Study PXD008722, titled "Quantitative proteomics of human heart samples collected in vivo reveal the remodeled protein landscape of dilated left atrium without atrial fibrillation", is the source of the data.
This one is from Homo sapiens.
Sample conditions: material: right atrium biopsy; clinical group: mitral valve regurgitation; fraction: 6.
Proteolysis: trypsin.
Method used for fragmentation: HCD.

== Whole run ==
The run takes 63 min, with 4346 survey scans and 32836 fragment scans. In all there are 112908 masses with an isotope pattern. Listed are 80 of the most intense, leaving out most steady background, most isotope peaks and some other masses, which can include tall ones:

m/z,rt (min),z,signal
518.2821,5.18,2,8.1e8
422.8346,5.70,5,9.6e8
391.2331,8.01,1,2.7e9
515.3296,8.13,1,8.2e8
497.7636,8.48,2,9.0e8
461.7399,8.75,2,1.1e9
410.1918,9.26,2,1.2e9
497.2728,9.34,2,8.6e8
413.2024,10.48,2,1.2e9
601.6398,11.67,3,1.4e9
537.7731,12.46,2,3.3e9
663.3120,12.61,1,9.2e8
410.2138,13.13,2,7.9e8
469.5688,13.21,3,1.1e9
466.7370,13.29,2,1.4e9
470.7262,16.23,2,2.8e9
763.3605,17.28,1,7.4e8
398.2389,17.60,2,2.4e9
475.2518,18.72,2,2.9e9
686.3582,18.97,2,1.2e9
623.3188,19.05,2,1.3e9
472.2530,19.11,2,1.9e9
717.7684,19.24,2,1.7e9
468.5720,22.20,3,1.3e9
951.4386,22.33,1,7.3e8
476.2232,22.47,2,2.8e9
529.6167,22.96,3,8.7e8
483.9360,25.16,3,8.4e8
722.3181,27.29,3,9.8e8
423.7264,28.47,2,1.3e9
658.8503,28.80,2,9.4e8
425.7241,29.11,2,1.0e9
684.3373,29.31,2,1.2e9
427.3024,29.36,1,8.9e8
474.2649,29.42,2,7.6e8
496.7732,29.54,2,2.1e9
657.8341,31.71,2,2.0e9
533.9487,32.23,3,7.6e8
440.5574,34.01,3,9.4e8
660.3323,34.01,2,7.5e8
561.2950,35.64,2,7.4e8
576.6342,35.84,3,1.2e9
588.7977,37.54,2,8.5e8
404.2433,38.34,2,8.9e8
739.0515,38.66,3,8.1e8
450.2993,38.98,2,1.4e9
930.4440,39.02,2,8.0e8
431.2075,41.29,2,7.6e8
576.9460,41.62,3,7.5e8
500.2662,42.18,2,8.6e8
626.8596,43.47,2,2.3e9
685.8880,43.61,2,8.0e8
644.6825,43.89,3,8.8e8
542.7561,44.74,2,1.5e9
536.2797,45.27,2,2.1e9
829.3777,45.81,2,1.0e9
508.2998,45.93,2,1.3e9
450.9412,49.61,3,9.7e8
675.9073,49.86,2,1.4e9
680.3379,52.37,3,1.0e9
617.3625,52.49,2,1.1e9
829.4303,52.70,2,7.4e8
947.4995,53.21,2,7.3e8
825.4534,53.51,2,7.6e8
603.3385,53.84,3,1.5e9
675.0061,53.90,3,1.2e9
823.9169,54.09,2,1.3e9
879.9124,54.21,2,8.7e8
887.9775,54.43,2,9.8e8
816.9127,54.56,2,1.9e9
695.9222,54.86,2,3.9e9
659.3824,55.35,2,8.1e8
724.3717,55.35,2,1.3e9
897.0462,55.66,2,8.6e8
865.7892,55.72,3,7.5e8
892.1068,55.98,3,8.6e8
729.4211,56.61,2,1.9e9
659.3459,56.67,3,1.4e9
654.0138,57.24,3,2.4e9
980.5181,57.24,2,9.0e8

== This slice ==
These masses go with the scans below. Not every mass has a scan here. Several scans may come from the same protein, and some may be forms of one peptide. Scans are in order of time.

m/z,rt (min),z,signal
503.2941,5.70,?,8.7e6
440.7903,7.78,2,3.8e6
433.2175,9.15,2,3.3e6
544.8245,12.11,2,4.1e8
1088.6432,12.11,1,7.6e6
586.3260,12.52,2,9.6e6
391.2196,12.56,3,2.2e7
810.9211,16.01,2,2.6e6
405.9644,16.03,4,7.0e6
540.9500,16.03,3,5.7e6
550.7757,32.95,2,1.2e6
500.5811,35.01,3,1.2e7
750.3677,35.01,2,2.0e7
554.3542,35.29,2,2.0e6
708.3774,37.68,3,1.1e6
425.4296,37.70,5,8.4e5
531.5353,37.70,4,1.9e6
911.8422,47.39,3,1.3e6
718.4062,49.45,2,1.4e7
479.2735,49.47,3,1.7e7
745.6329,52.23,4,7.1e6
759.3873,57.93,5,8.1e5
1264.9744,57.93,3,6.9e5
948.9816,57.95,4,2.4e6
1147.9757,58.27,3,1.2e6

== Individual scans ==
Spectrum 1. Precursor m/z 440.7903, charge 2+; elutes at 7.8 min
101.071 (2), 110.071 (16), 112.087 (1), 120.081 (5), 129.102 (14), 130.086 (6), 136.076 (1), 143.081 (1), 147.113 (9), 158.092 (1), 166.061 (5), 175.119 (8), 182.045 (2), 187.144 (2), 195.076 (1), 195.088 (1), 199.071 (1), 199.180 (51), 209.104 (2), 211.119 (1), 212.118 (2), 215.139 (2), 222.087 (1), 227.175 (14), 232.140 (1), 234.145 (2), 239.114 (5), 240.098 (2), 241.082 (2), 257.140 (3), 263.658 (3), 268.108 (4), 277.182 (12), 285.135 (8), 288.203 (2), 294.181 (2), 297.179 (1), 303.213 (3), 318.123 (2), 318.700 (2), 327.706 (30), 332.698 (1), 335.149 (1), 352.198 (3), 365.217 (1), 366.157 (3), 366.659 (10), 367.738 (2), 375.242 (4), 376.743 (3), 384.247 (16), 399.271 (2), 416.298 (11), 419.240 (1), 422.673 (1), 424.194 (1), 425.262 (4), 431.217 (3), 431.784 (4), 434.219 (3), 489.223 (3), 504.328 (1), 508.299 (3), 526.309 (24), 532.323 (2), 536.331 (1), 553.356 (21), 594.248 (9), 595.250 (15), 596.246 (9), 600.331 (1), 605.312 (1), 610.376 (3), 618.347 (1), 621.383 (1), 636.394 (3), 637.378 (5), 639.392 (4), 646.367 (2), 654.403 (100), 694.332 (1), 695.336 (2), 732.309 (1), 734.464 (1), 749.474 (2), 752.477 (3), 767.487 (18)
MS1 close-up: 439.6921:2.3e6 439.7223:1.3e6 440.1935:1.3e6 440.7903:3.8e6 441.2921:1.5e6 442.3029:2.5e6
Fragment ions:
y5: 654.403
a2: 199.180
y5++: 327.706
y4: 553.356
y6: 767.487
imm H: 110.071
y6++: 384.247
b2: 227.175
y1-H2O: 129.102
y4++: 277.182
y3: 416.298
y1: 147.113
y1-NH3: 130.086
y5-NH3: 637.378
internal-TH: 239.114
precursor-H2O++: 431.784
y6-H2O++: 375.242
internal-THLR: 508.299
y2: 303.213
internal-ITH: 352.198
y5-H2O: 636.394
y5-H2O++: 318.700
b6++: 367.738
internal-IT: 215.139
internal-IT-CO: 187.144
y3-NH3: 399.271
y6-H2O: 749.474
internal-TH-CO: 211.119
imm R-NH3: 112.087
y4-NH3: 536.331
b6: 734.464
Assignment: IITHLRK [confident, 99%]
From: Metaxin-1 (MTX1, Q13505)

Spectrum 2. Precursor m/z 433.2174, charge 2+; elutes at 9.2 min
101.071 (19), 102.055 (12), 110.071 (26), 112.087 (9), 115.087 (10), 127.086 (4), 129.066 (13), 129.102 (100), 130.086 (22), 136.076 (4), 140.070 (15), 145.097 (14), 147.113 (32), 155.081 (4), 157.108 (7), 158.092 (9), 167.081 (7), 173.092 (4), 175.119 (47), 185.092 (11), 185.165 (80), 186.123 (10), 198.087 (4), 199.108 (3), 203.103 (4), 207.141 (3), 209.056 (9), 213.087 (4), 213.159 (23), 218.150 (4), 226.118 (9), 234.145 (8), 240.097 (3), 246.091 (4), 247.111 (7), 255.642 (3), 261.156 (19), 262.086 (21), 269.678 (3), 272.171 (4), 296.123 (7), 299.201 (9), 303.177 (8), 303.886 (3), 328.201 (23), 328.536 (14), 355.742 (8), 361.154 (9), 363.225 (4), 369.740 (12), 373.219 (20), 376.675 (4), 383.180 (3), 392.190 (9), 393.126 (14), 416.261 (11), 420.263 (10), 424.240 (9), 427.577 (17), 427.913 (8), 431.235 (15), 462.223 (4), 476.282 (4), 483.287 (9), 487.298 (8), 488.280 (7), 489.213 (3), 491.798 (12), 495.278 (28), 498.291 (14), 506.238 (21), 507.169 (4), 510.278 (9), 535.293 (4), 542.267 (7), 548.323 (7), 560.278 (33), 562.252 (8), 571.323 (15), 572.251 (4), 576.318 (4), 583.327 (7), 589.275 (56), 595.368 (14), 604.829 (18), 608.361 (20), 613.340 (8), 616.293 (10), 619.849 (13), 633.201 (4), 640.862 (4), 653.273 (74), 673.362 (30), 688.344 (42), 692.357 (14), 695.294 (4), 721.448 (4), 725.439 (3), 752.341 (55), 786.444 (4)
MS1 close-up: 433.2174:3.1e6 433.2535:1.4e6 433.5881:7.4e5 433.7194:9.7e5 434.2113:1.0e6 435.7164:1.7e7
Fragment ions:
y1-H2O: 129.102
a2: 185.165
y5: 653.273
y5-CH4SO: 589.275
y6: 752.341
y6-CH4SO: 688.344
y1: 147.113
b2: 213.159
y1-NH3: 130.086
y4: 506.238
y2: 261.156
internal-M(ox)NM: 393.126
internal-VM(ox)N: 361.154
internal-M(ox)NMN: 507.169
y6++: 376.675
y4-NH3: 489.213
Assignment: IVM(ox)NMNK [confident, 99%]
From: Very-long-chain 3-oxoacyl-CoA reductase (HSD17B12, Q53GQ0)

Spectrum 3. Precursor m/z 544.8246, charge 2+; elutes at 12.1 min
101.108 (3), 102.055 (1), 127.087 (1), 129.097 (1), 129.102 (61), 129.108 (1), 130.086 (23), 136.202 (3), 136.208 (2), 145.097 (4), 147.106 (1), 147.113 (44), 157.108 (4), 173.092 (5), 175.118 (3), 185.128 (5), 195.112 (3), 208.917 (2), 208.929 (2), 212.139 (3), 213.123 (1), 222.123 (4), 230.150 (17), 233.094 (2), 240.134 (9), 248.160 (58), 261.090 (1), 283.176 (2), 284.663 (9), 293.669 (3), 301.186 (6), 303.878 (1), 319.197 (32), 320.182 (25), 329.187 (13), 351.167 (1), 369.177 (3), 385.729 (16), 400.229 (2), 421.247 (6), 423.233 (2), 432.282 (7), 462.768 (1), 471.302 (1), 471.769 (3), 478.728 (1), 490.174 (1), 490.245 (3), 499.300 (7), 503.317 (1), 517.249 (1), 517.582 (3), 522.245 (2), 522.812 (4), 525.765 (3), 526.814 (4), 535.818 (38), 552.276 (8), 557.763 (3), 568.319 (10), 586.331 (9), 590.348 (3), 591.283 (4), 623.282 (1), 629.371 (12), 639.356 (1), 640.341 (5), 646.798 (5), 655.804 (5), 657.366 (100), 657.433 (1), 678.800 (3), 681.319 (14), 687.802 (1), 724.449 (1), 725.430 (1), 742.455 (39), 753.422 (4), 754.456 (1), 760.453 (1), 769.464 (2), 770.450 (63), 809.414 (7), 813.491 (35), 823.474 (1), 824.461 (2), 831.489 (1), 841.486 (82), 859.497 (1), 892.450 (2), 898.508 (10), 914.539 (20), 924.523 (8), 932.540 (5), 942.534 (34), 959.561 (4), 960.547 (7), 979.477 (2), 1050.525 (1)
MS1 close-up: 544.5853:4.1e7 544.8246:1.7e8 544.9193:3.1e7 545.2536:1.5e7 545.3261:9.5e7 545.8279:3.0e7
Fragment ions:
b7: 657.366
b9: 841.486
b8: 770.450
y1-H2O: 129.102
y2: 248.160
y1: 147.113
a8: 742.455
precursor-H2O++: 535.818
a9: 813.491
b10: 942.534
y3: 319.197
b7-H2O++: 320.182
y1-NH3: 130.086
a10: 914.539
y2-H2O: 230.150
b8++: 385.729
a7: 629.371
b6-H2O: 568.319
b6-H2O++: 284.663
b6: 586.331
b10-H2O: 924.523
b5: 499.300
y4: 432.282
y3-H2O: 301.186
b9++: 421.247
b7-NH3: 640.341
internal-TA: 173.092
internal-AI: 185.128
y10: 932.540
b8-NH3: 753.422
internal-TA-CO: 145.097
y6: 590.348
b10++: 471.769
b6++: 293.669
imm K: 101.108
b9-NH3: 824.461
b4: 400.229
b10-H2O++: 462.768
a5: 471.302
y9: 831.489
y5: 503.317
y8: 760.453
b7-H2O: 639.356
b9-H2O: 823.474
Assignment: RTAAVSAIATK [confident, 99%]
From: Ketimine reductase mu-crystallin (CRYM, Q14894)
Probable second peptide in the scan: EKEMASM(ox)KEEFTR, charge 3, m/z 544.59; its peaks: y1 175.118, y3 423.233, y4 552.276, y5 681.319, y6 809.414

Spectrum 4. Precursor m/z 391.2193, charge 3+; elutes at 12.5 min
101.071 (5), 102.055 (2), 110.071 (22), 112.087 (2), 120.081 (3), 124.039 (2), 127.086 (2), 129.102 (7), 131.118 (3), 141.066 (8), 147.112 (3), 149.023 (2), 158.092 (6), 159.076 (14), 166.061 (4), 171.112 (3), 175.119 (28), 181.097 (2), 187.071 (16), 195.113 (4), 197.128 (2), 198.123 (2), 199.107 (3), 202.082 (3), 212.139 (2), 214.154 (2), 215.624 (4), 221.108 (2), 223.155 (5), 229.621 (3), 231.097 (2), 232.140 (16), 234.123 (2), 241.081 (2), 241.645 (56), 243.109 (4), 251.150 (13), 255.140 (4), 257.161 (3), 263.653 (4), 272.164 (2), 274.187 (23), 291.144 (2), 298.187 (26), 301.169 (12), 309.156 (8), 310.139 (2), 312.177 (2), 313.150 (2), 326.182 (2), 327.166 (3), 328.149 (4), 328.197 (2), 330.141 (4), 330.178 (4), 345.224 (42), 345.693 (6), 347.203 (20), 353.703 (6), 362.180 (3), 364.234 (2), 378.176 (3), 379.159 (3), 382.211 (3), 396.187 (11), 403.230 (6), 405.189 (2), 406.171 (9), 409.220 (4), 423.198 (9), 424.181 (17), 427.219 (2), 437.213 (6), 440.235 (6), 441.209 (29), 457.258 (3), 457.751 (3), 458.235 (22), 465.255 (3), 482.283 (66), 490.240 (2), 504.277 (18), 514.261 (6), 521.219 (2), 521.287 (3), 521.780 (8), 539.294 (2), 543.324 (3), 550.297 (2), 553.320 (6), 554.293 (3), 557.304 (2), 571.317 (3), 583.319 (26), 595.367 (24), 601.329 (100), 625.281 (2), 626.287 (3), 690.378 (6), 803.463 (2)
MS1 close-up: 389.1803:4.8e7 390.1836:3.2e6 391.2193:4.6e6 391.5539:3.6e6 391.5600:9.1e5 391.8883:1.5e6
Fragment ions:
y5: 601.329
b4-NH3: 441.209
y1: 175.119
y5-H2O: 583.319
y2: 274.187
b4: 458.235
y4: 504.277
y5++: 301.169
y3: 403.230
y1-NH3: 158.092
imm Q: 101.071
internal-PTE: 328.149
internal-SNQ: 330.141
b3: 330.178
y2-NH3: 257.161
a5: 543.324
b5: 571.317
b5-NH3: 554.293
b2-NH3: 199.107
b4++: 229.621
internal-PTE-H2O: 310.139
b3-NH3: 313.150
imm E: 102.055
internal-PTEV: 427.219
imm R-NH3: 112.087
b4-NH3++: 221.108
b2-H2O: 198.123
Assignment: KSNQIPTEVR [confident, 99%]
From: FUN14 domain-containing protein 2 (FUNDC2, Q9BWH2)

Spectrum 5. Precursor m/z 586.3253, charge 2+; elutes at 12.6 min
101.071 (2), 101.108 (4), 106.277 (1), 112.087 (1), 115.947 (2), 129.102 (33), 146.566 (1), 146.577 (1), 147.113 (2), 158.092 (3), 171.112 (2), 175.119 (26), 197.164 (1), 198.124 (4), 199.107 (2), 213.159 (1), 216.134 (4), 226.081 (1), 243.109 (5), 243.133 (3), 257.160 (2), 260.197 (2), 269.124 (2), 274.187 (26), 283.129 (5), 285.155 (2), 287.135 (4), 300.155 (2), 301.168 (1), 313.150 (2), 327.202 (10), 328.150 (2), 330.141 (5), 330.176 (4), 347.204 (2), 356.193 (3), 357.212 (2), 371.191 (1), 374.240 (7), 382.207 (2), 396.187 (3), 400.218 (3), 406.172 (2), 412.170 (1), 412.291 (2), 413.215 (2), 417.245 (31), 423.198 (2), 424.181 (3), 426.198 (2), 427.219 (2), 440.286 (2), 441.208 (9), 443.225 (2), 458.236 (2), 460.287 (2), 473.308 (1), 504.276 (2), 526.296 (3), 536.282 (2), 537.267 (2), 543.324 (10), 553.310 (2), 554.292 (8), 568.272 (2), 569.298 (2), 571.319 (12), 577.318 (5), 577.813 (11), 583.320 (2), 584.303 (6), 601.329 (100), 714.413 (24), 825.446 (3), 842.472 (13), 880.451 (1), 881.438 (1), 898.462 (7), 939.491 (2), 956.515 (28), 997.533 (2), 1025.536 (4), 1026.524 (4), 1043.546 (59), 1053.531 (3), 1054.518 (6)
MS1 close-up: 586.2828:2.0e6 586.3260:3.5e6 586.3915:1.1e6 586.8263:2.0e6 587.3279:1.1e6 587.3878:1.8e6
Same neutral mass as scan 4, in a different charge state and at about the same time. Recurring here: that scan's b3, b4, b5, y1, y2, y4, y5 and y5++.
Fragment ions:
y5: 601.329
y9: 1043.546
y8: 956.515
y1: 175.119
y2: 274.187
y6: 714.413
y7: 842.472
b5: 571.319
precursor-NH3++: 577.813
a5: 543.324
b4-NH3: 441.208
b5-NH3: 554.292
b8: 898.462
y5-NH3: 584.303
internal-NQ: 243.109
internal-SNQ: 330.141
precursor-H2O++: 577.318
b2: 216.134
y9-H2O: 1025.536
a1: 101.108
y9-NH3: 1026.524
b3: 330.176
b2-H2O: 198.124
y1-NH3: 158.092
y7-NH3: 825.446
internal-NQI: 356.193
y4: 504.276
b3-NH3: 313.150
y8-NH3: 939.491
y2-NH3: 257.160
b9: 997.533
b2-NH3: 199.107
internal-SNQI: 443.225
b4: 458.236
imm Q: 101.071
internal-PTE: 328.150
b5-H2O: 553.310
internal-PTEV: 427.219
y5-H2O: 583.320
b8-NH3: 881.438
imm R-NH3: 112.087
b8-H2O: 880.451
y5++: 301.168
Assignment: KSNQIPTEVR [confident, 99%]
From: FUN14 domain-containing protein 2 (FUNDC2, Q9BWH2)

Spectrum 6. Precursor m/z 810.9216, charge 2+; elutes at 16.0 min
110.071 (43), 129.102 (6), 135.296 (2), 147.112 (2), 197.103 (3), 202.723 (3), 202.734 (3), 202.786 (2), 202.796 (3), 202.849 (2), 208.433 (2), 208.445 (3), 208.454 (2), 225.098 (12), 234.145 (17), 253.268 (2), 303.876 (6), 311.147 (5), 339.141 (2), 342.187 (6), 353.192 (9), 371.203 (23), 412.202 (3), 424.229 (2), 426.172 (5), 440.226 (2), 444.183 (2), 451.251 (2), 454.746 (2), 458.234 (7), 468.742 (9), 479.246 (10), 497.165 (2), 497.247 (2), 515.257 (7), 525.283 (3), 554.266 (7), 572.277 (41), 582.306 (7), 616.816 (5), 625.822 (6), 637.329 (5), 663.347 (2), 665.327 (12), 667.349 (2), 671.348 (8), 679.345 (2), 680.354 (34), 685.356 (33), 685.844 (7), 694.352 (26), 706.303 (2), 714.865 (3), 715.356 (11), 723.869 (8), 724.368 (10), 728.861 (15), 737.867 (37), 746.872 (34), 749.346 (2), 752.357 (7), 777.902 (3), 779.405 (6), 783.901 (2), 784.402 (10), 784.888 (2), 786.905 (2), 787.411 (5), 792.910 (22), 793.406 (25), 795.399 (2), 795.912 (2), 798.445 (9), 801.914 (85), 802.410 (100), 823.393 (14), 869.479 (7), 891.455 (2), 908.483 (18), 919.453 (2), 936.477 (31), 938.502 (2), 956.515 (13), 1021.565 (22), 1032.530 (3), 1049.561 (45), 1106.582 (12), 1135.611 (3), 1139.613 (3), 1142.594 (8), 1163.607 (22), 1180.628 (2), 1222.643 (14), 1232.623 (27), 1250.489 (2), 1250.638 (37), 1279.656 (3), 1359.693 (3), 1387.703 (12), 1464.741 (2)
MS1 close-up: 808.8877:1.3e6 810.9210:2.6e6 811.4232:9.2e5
Fragment ions:
precursor-NH3++: 802.410
precursor-H2O++: 801.914
b9: 1049.561
imm H: 110.071
y6: 572.277
b12: 1250.638
b14++: 737.867
y7: 685.356
b8: 936.477
b12-H2O: 1232.623
b13++: 694.352
y3: 371.203
a9: 1021.565
b11: 1163.607
a8: 908.483
y2: 234.145
b14-H2O++: 728.861
a12: 1222.643
b7: 823.393
y10: 956.515
b13: 1387.703
b10: 1106.582
b5: 665.327
internal-SH: 225.098
b4: 479.246
y14-H2O++ 13C: 724.368
b8++: 468.742
y3-H2O: 353.192
y8: 798.445
y14-H2O++: 723.869
y11: 1142.594
b11++: 582.306
b13-NH3++: 685.844
y4: 458.234
y5: 515.257
y6-H2O: 554.266
b6: 752.357
y9: 869.479
y1-H2O: 129.102
b12++: 625.822
b3: 342.187
b12-H2O++: 616.816
a5: 637.329
b7++: 412.202
a11: 1135.611
a13: 1359.693
internal-SH-CO: 197.103
y12: 1279.656
b9-NH3: 1032.530
b9++: 525.283
a7: 795.399
a4: 451.251
y14: 1464.741
y7-H2O: 667.349
b8-NH3: 919.453
y10-H2O: 938.502
y5-H2O: 497.247
internal-GGSH: 339.141
y4-H2O: 440.226
y1: 147.112
Assignment: RANHWSAIIGGSHSK [confident, 99%]
From: Spondin-1 (SPON1, Q9HCB6)

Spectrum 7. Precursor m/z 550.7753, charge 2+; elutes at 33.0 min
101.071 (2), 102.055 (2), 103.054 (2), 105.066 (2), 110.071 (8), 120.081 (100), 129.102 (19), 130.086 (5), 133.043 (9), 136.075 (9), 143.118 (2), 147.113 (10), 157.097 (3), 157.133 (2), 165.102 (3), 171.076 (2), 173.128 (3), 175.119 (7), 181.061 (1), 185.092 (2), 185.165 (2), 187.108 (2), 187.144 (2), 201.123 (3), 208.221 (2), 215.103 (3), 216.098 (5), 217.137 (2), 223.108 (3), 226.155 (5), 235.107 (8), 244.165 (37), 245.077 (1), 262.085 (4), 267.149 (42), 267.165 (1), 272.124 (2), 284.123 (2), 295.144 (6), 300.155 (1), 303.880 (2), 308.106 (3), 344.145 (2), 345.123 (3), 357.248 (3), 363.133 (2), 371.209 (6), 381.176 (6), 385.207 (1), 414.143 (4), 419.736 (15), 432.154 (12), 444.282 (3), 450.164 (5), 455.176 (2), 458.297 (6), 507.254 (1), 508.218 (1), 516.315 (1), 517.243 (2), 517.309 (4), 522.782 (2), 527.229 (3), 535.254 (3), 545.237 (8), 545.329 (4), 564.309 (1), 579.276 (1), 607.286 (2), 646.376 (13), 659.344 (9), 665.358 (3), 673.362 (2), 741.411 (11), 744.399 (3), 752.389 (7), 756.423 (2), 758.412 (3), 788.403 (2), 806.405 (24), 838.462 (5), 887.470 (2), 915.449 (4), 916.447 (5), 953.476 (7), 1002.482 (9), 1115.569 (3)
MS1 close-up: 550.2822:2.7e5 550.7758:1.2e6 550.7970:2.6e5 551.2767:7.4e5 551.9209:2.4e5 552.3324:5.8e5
Fragment ions:
imm F: 120.081
a2: 267.149
y2: 244.165
y7: 806.405
y1-H2O: 129.102
y6: 646.376
y1: 147.113
imm C(cam): 133.043
y8: 953.476
b2: 295.144
y1-NH3: 130.086
y2-H2O: 226.155
internal-C(cam)TTS: 450.164
internal-C(cam)T: 262.085
y5: 545.329
internal-SI-CO: 173.128
internal-SI: 201.123
y4: 444.282
internal-FC(cam): 308.106
y3: 357.248
internal-C(cam)TT-H2O: 345.123
y7-H2O: 788.403
b3: 455.176
internal-C(cam)TT: 363.133
Assignment: FFC(cam)TTSIPK [confident, 99%]
From: C2 domain-containing protein 5 (C2CD5, Q86YS7)

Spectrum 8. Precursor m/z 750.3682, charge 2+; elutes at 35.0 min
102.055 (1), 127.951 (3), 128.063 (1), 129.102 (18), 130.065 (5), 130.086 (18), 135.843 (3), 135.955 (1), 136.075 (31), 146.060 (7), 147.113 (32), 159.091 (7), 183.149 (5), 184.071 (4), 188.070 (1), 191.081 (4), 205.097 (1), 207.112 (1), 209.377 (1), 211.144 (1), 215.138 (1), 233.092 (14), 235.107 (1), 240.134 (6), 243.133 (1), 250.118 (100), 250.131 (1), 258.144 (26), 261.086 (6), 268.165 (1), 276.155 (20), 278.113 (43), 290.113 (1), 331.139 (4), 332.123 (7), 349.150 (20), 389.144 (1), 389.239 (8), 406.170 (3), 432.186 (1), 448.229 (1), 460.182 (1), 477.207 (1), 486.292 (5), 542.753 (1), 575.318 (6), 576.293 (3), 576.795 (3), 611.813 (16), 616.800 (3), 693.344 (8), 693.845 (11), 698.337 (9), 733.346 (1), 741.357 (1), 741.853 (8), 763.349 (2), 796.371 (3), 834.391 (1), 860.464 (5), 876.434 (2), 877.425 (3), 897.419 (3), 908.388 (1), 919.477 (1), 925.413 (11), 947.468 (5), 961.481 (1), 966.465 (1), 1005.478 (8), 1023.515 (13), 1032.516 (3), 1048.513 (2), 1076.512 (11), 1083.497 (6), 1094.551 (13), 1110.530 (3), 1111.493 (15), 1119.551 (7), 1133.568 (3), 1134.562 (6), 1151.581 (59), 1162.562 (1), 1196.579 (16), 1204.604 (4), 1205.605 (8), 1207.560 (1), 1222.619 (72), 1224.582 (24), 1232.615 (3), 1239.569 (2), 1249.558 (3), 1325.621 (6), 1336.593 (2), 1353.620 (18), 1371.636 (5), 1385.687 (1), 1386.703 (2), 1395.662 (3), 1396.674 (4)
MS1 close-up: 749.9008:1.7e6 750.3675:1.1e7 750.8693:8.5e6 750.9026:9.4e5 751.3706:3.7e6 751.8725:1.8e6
Fragment ions:
a2: 250.118
y10: 1222.619
y9: 1151.581
b2: 278.113
y1: 147.113
imm Y: 136.075
y2-H2O: 258.144
b10: 1224.582
y2: 276.155
b3: 349.150
y1-NH3: 130.086
y1-H2O: 129.102
b11: 1353.620
y10++: 611.813
a10: 1196.579
b9: 1111.493
y8: 1094.551
y7: 1023.515
b8: 925.413
y11++ 13C: 693.845
y3: 389.239
precursor-NH3++: 741.853
y11++: 693.344
b3-NH3: 332.123
imm W: 159.091
a9: 1083.497
b2-NH3: 261.086
a11: 1325.621
y9-NH3: 1134.562
y4: 575.318
y6: 860.464
y10-H2O: 1204.604
b3-H2O: 331.139
b4: 406.170
a8: 897.419
b7: 796.371
y9++ 13C: 576.795
y9-H2O: 1133.568
y9++: 576.293
b11-NH3: 1336.593
internal-LE: 243.133
imm E: 102.055
b10-NH3: 1207.560
y11: 1385.687
b5: 477.207
internal-GAYR: 448.229
b4-NH3: 389.144
internal-LE-CO: 215.138
b8-NH3: 908.388
precursor-H2O++: 741.357
internal-YA: 235.107
internal-YA-CO: 207.112
b5-NH3: 460.182
Assignment: NYAGAYREWLEK [confident, 99%]
From: Thiosulfate:glutathione sulfurtransferase (TSTD1, Q8NFU3)

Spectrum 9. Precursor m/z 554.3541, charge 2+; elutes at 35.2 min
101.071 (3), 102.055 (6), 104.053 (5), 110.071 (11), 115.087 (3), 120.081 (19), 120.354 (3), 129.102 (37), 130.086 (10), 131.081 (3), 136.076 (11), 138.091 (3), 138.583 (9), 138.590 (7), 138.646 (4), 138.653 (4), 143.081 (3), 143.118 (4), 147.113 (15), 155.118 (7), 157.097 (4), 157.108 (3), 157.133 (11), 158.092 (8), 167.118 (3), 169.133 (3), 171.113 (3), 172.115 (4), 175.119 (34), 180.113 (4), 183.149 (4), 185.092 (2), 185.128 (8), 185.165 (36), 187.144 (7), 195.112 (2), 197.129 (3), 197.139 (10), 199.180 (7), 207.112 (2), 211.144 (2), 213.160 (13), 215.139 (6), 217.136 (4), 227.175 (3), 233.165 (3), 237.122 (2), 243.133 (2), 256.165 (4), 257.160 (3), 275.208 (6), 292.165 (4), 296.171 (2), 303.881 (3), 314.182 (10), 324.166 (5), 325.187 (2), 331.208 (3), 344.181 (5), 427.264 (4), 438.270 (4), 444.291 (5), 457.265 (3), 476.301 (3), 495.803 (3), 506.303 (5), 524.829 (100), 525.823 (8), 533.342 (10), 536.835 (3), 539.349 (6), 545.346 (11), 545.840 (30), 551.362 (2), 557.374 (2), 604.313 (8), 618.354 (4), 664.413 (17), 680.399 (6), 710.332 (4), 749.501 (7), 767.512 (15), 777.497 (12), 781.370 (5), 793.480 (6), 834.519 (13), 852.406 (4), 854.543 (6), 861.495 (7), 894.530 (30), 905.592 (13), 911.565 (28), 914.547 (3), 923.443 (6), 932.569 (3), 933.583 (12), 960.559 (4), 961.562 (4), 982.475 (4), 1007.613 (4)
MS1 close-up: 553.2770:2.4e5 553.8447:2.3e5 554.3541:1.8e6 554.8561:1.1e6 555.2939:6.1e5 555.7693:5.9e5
Fragment ions: no ion series assigned
Assignment: unassigned

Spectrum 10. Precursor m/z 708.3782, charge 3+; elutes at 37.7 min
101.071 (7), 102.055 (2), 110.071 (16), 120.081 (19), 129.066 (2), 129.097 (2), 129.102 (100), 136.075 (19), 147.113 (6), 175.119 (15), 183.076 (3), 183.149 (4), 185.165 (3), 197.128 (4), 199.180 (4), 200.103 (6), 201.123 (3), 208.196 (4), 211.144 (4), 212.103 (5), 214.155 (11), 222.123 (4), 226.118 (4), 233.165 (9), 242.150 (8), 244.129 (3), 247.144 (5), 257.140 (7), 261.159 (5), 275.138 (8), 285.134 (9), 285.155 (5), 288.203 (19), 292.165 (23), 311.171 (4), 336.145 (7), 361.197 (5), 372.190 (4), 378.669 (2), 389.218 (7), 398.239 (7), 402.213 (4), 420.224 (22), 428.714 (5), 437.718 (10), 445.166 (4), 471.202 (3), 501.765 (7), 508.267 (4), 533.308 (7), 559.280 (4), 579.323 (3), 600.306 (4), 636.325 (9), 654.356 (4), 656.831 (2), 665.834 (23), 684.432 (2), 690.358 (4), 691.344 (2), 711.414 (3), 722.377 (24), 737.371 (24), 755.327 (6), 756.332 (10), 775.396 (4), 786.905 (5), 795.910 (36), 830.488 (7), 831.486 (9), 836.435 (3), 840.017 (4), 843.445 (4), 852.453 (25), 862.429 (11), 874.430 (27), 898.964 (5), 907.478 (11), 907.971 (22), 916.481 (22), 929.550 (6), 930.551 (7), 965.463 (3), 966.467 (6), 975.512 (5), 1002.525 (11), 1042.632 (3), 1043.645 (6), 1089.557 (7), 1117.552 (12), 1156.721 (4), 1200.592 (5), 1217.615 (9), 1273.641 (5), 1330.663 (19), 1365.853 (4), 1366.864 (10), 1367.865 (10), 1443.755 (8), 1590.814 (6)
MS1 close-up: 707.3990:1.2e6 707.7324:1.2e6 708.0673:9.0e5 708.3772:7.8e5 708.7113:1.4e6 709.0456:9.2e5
Fragment ions:
y13++: 795.910
y6: 874.430
y14++: 852.453
y12++: 722.377
y5: 737.371
b2: 292.165
y11++: 665.834
b3: 420.224
y15++: 916.481
y15-NH3++: 907.971
y11: 1330.663
imm F: 120.081
imm Y: 136.075
imm H: 110.071
y1: 175.119
y8: 1117.552
y15-H2O++: 907.478
y7: 1002.525
internal-QI-CO: 214.155
y6++: 437.718
y4: 636.325
internal-IF-CO: 233.165
internal-QI: 242.150
b2-NH3: 275.138
y12: 1443.755
y7++: 501.765
internal-QIF: 389.218
b4: 533.308
imm Q: 101.071
y13: 1590.814
y13-H2O++: 786.905
y6-H2O++: 428.714
y10: 1273.641
internal-IF: 261.159
y2: 361.197
b3-H2O: 402.213
y3: 508.267
y14-H2O++: 843.445
y9-NH3++: 600.306
y8++: 559.280
internal-DK: 244.129
y11-H2O++: 656.831
Assignment: YKQIFLGGVDKHTQFWR [confident, 99%]
From: ADP/ATP translocase 3 (SLC25A6, P12236)
Probable second peptide in the scan: AQQNLSWEEIAK, charge 2, m/z 708.86; its peaks: y1 147.113, b2 200.103, y6 775.396, y7 862.429, y8 975.512, y9 1089.557, y10 1217.615

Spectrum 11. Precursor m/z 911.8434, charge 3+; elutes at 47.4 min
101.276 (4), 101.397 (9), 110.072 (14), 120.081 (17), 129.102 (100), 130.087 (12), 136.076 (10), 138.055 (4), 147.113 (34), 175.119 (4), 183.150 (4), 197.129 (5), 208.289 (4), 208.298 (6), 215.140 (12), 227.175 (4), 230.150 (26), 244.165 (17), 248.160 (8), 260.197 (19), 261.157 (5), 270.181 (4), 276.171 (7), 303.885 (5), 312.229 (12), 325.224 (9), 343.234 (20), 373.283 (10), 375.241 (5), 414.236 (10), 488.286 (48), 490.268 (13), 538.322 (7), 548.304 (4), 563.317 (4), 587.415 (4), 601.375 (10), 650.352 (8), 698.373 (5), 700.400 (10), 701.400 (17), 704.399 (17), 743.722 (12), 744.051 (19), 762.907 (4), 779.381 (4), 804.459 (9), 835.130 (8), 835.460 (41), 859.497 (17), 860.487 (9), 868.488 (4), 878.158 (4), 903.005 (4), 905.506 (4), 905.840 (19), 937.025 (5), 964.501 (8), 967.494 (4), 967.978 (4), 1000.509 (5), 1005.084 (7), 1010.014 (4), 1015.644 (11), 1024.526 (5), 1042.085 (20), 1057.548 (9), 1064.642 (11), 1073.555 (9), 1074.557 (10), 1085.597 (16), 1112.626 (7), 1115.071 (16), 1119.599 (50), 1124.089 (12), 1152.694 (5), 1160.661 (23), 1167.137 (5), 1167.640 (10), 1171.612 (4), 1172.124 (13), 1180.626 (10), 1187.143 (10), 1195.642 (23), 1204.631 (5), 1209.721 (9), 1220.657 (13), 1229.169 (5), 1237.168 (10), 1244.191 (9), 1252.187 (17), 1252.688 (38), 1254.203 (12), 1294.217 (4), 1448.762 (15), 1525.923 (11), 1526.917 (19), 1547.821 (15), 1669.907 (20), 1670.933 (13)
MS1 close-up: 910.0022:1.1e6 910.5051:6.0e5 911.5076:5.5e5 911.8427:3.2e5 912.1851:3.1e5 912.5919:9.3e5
Fragment ions:
y1-H2O: 129.102
y23+++ 13C: 835.460
y23++ 13C: 1252.688
y1: 147.113
b2: 230.150
y22++: 1195.642
y19++: 1042.085
b3: 343.234
precursor-NH3+++: 905.840
y2: 260.197
y23++: 1252.187
y20++: 1085.597
b21-H2O++: 1115.071
imm H: 110.072
b9-H2O++: 490.268
b22-NH3++: 1172.124
y1-NH3: 130.087
b21++: 1124.089
y9: 1015.644
y21++ 13C: 1167.640
y3: 373.283
b22++: 1180.626
y22-NH3++: 1187.143
imm Y: 136.076
b23++: 1237.168
b20++: 1073.555
b8: 860.487
b3-H2O: 325.224
y11: 1209.721
y15++: 804.459
y23+++: 835.130
b6: 650.352
y10: 1152.694
y21++: 1167.137
y17++: 937.025
b13++: 698.373
y5: 587.415
b18++: 967.494
b22-H2O++: 1171.612
b5: 563.317
y16++: 868.488
precursor-H2O+++: 905.506
Assignment: TKLGYSPLHQAAQQGHTDIVTLLLK selected as M+1 [confident, 99%]
From: Ankyrin-1 (ANK1, P16157)

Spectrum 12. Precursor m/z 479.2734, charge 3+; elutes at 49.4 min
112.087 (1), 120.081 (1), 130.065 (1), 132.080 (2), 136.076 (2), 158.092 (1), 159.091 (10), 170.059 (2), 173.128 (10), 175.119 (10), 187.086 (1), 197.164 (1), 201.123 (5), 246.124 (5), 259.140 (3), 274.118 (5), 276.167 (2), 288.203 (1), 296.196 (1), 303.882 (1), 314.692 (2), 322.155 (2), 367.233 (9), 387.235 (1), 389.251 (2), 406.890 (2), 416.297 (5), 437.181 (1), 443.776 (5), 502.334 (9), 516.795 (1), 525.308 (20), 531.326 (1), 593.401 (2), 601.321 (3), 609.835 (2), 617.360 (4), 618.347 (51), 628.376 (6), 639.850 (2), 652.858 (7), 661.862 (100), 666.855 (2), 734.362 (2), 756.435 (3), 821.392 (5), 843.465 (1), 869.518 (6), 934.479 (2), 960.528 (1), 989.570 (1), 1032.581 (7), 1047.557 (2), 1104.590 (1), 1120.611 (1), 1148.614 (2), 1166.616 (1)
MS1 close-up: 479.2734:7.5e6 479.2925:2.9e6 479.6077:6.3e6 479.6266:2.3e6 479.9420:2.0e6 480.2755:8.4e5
Fragment ions:
y10++: 661.862
y9++: 618.347
y8++: 525.308
imm W: 159.091
y1: 175.119
a2: 173.128
y4: 502.334
y8-NH3: 1032.581
y10-H2O++: 652.858
y7-NH3: 869.518
internal-SW: 274.118
b2: 201.123
internal-SW-CO: 246.124
y7++: 443.776
y5: 617.360
y6-NH3: 756.435
y2-NH3: 259.140
b7: 934.479
y9-NH3++: 609.835
imm Y: 136.076
b8: 1047.557
y3: 389.251
y2: 276.167
imm R-NH3: 112.087
y6++: 387.235
y1-NH3: 158.092
internal-SWY: 437.181
y8-NH3++: 516.795
Assignment: ISWYLRDIITR [confident, 99%]
From: Delta(3,5)-Delta(2,4)-dienoyl-CoA isomerase, mitochondrial (ECH1, Q13011)

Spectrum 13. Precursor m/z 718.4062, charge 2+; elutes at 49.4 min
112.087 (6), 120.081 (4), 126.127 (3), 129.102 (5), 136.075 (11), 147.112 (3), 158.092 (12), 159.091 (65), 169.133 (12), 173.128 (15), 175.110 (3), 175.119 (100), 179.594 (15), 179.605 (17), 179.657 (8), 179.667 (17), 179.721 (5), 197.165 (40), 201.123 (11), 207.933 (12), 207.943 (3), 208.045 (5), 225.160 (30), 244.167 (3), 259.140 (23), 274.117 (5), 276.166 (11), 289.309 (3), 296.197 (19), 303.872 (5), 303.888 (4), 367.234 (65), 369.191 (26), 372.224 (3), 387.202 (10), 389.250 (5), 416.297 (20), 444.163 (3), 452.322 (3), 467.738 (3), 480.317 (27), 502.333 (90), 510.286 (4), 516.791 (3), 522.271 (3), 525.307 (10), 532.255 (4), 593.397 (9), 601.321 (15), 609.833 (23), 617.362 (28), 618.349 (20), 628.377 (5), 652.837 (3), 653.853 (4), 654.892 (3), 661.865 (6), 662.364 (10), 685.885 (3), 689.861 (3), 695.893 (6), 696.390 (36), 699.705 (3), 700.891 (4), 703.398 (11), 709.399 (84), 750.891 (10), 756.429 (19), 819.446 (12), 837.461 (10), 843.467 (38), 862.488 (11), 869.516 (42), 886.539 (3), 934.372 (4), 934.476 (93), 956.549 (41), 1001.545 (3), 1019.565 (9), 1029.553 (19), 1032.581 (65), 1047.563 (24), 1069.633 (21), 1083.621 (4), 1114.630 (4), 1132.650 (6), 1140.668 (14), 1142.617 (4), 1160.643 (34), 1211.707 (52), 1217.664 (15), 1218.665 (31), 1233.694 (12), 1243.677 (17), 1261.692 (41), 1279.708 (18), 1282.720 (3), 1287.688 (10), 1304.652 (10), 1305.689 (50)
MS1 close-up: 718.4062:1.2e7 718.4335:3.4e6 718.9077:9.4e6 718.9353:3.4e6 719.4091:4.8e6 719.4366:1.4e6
Same neutral mass as scan 12, at another charge and at about the same time. Shared peaks include scan 12's y1, y2, y3, y4, y5, y8++, y9++ and y10++.
Fragment ions:
y1: 175.119
b7: 934.476
y4: 502.333
precursor-H2O++: 709.399
imm W: 159.091
y8-NH3: 1032.581
y10-NH3: 1305.689
y7-NH3: 869.516
b10: 1261.692
b9: 1160.643
y9-NH3: 1218.665
y5: 617.362
b3-H2O: 369.191
b8: 1047.563
y2-NH3: 259.140
y9-NH3++: 609.833
y9++: 618.349
b8-H2O: 1029.553
y6-NH3: 756.429
b10-H2O: 1243.677
a2: 173.128
a10: 1233.694
y1-NH3: 158.092
b6: 819.446
y2: 276.166
b2: 201.123
imm Y: 136.075
y8++: 525.307
y10++ 13C: 662.364
b3: 387.202
a8: 1019.565
y10++: 661.865
imm R-NH3: 112.087
a9: 1132.650
y3: 389.250
internal-SW: 274.117
b4-H2O: 532.255
y3-NH3: 372.224
b7++: 467.738
y8-NH3++: 516.791
y7: 886.539
Assignment: ISWYLRDIITR [confident, 99%]
From: Delta(3,5)-Delta(2,4)-dienoyl-CoA isomerase, mitochondrial (ECH1, Q13011)

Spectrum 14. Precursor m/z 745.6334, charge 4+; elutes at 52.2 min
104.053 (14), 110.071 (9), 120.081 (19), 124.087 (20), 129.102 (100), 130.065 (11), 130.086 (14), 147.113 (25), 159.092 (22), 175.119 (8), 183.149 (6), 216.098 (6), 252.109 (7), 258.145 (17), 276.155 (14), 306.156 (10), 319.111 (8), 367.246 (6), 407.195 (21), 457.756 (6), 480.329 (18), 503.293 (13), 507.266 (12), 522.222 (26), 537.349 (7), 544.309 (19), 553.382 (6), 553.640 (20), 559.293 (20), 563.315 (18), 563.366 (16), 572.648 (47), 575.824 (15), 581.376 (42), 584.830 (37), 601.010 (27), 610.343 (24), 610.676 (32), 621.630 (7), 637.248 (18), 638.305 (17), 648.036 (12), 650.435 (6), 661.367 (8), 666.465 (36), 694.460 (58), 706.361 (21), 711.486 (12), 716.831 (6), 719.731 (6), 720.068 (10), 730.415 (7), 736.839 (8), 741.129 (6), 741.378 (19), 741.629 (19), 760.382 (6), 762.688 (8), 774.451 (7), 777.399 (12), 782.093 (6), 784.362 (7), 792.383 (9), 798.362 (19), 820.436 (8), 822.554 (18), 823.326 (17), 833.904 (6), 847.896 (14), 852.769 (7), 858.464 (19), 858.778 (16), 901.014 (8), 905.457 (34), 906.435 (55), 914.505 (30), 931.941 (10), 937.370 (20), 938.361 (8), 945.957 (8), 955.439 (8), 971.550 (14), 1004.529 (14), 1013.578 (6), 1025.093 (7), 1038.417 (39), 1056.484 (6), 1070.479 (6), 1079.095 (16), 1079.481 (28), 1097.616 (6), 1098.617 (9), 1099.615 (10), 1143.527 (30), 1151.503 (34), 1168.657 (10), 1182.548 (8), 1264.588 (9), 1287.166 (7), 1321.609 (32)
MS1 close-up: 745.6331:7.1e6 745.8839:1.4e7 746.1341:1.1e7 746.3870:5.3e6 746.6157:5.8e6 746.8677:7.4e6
Fragment ions: no ion series assigned
Assignment: unidentified

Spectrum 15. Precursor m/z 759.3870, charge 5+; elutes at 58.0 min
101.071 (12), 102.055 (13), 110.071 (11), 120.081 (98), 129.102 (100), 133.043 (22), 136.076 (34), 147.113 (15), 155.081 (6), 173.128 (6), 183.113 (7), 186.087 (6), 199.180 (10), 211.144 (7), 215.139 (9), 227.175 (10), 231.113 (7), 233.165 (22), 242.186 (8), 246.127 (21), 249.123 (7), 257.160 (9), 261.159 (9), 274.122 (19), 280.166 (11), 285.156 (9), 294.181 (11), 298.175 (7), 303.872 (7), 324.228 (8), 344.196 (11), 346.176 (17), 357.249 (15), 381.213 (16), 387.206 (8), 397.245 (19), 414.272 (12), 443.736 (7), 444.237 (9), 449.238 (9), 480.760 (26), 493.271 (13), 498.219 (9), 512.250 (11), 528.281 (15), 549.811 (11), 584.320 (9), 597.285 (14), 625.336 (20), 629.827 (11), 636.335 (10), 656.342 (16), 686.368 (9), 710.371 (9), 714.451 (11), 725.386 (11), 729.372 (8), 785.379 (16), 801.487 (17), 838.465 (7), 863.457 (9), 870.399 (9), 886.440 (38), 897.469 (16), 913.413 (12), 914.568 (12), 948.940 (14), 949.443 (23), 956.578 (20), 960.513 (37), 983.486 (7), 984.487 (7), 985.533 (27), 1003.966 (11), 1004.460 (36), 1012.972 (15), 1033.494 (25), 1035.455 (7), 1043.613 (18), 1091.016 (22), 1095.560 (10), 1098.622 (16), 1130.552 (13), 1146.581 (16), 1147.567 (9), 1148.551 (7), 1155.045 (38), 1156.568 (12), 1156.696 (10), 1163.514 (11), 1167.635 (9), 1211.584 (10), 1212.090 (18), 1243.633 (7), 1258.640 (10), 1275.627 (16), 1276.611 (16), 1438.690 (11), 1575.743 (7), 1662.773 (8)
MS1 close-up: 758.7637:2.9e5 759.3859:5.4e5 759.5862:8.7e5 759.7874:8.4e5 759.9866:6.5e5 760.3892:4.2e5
Fragment ions:
y1-H2O: 129.102
imm F: 120.081
y20++: 1155.045
y7: 886.440
y16-NH3++: 1004.460
imm Y: 136.076
b9: 985.533
y8: 1033.494
y15++ 13C: 949.443
imm C(cam): 133.043
y18++: 1091.016
a2: 233.165
internal-LC(cam)-CO: 246.127
internal-LC(cam): 274.122
y21++ 13C: 1212.090
b10: 1098.622
y10: 1275.627
y3: 381.213
y6: 785.379
y9: 1146.581
y5: 656.342
y16++: 1012.972
y4: 528.281
y1: 147.113
y15++: 948.940
internal-PPSSEV: 597.285
imm E: 102.055
b9++: 493.271
y14++: 913.413
imm Q: 101.071
y11: 1438.690
y2: 294.181
imm H: 110.071
b11++: 629.827
b10++: 549.811
y16-H2O++: 1003.966
y21++: 1211.584
b11: 1258.640
internal-IL: 227.175
internal-IL-CO: 199.180
b2: 261.159
internal-PPSSE: 498.219
internal-GVQ: 285.156
b12++: 686.368
y13: 1662.773
internal-LC(cam)I: 387.206
internal-LK: 242.186
internal-FT: 249.123
b8++: 443.736
y12: 1575.743
internal-FT-H2O: 231.113
internal-GAG: 186.087
Assignment: FLKPPSSEVLC(cam)ILGAGVQAYSHYEIFTEQFSFK [confident, 99%]
From: Ketimine reductase mu-crystallin (CRYM, Q14894)

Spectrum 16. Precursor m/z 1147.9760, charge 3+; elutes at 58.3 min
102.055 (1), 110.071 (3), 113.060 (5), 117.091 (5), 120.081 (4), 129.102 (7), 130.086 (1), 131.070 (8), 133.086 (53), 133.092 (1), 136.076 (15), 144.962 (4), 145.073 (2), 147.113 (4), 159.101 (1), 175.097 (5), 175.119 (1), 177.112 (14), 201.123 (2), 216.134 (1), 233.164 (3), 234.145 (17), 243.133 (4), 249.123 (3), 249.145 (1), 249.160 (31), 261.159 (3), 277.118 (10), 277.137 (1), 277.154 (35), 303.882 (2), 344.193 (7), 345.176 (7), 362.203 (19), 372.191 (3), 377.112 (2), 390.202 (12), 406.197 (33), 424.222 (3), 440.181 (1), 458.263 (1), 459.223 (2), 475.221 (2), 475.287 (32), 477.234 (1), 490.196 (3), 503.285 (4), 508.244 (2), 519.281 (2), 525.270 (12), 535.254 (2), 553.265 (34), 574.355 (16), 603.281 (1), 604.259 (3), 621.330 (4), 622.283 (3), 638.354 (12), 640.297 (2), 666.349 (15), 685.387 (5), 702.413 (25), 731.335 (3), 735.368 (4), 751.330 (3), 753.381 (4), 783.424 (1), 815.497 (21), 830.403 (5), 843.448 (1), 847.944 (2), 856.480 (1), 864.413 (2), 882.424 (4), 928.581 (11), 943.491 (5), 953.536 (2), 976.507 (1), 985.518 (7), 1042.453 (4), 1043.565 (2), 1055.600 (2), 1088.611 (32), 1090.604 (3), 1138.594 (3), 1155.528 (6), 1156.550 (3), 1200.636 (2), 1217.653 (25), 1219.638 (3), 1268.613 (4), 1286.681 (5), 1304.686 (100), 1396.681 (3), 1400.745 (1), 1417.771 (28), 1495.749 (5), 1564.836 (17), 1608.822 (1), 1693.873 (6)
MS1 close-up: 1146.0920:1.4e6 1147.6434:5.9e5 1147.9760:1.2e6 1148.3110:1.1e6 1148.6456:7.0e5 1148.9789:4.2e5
Fragment ions: no ion series assigned
Assignment: unknown

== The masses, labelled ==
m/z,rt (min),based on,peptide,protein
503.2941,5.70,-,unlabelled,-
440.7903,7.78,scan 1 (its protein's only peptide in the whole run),IITHLRK,MTX1 (rests on one peptide)
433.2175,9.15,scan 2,IVM(ox)NMNK,HSD17B12
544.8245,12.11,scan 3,RTAAVSAIATK,CRYM
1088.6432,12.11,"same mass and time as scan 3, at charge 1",RTAAVSAIATK,CRYM
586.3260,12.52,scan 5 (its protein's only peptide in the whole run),KSNQIPTEVR,FUNDC2 (rests on one peptide)
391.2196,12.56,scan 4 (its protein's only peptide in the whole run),KSNQIPTEVR,FUNDC2 (rests on one peptide)
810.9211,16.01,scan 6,RANHWSAIIGGSHSK,SPON1
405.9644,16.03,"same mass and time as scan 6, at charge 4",RANHWSAIIGGSHSK,SPON1
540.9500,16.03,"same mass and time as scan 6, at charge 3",RANHWSAIIGGSHSK,SPON1
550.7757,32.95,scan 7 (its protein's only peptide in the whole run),FFC(cam)TTSIPK,C2CD5 (rests on one peptide)
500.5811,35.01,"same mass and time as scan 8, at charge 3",NYAGAYREWLEK,TSTD1
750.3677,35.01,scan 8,NYAGAYREWLEK,TSTD1
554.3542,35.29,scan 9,unlabelled,-
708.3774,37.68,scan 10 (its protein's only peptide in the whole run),YKQIFLGGVDKHTQFWR,SLC25A6 (rests on one peptide)
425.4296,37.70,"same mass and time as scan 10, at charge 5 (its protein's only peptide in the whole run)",YKQIFLGGVDKHTQFWR,SLC25A6 (rests on one peptide)
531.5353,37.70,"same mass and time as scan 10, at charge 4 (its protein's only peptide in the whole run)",YKQIFLGGVDKHTQFWR,SLC25A6 (rests on one peptide)
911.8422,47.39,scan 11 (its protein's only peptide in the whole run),TKLGYSPLHQAAQQGHTDIVTLLLK selected as M+1,ANK1 (rests on one peptide)
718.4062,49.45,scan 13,ISWYLRDIITR,ECH1
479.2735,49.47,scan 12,ISWYLRDIITR,ECH1
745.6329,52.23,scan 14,unlabelled,-
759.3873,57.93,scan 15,FLKPPSSEVLC(cam)ILGAGVQAYSHYEIFTEQFSFK,CRYM
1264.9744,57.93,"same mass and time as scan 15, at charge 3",FLKPPSSEVLC(cam)ILGAGVQAYSHYEIFTEQFSFK,CRYM
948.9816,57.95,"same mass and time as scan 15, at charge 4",FLKPPSSEVLC(cam)ILGAGVQAYSHYEIFTEQFSFK,CRYM
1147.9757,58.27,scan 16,unlabelled,-

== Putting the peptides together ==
- Scans 3 and 15: 2 peptides of Ketimine reductase mu-crystallin (CRYM, Q14894). These scans cover residues 119-162 of its 314 residues.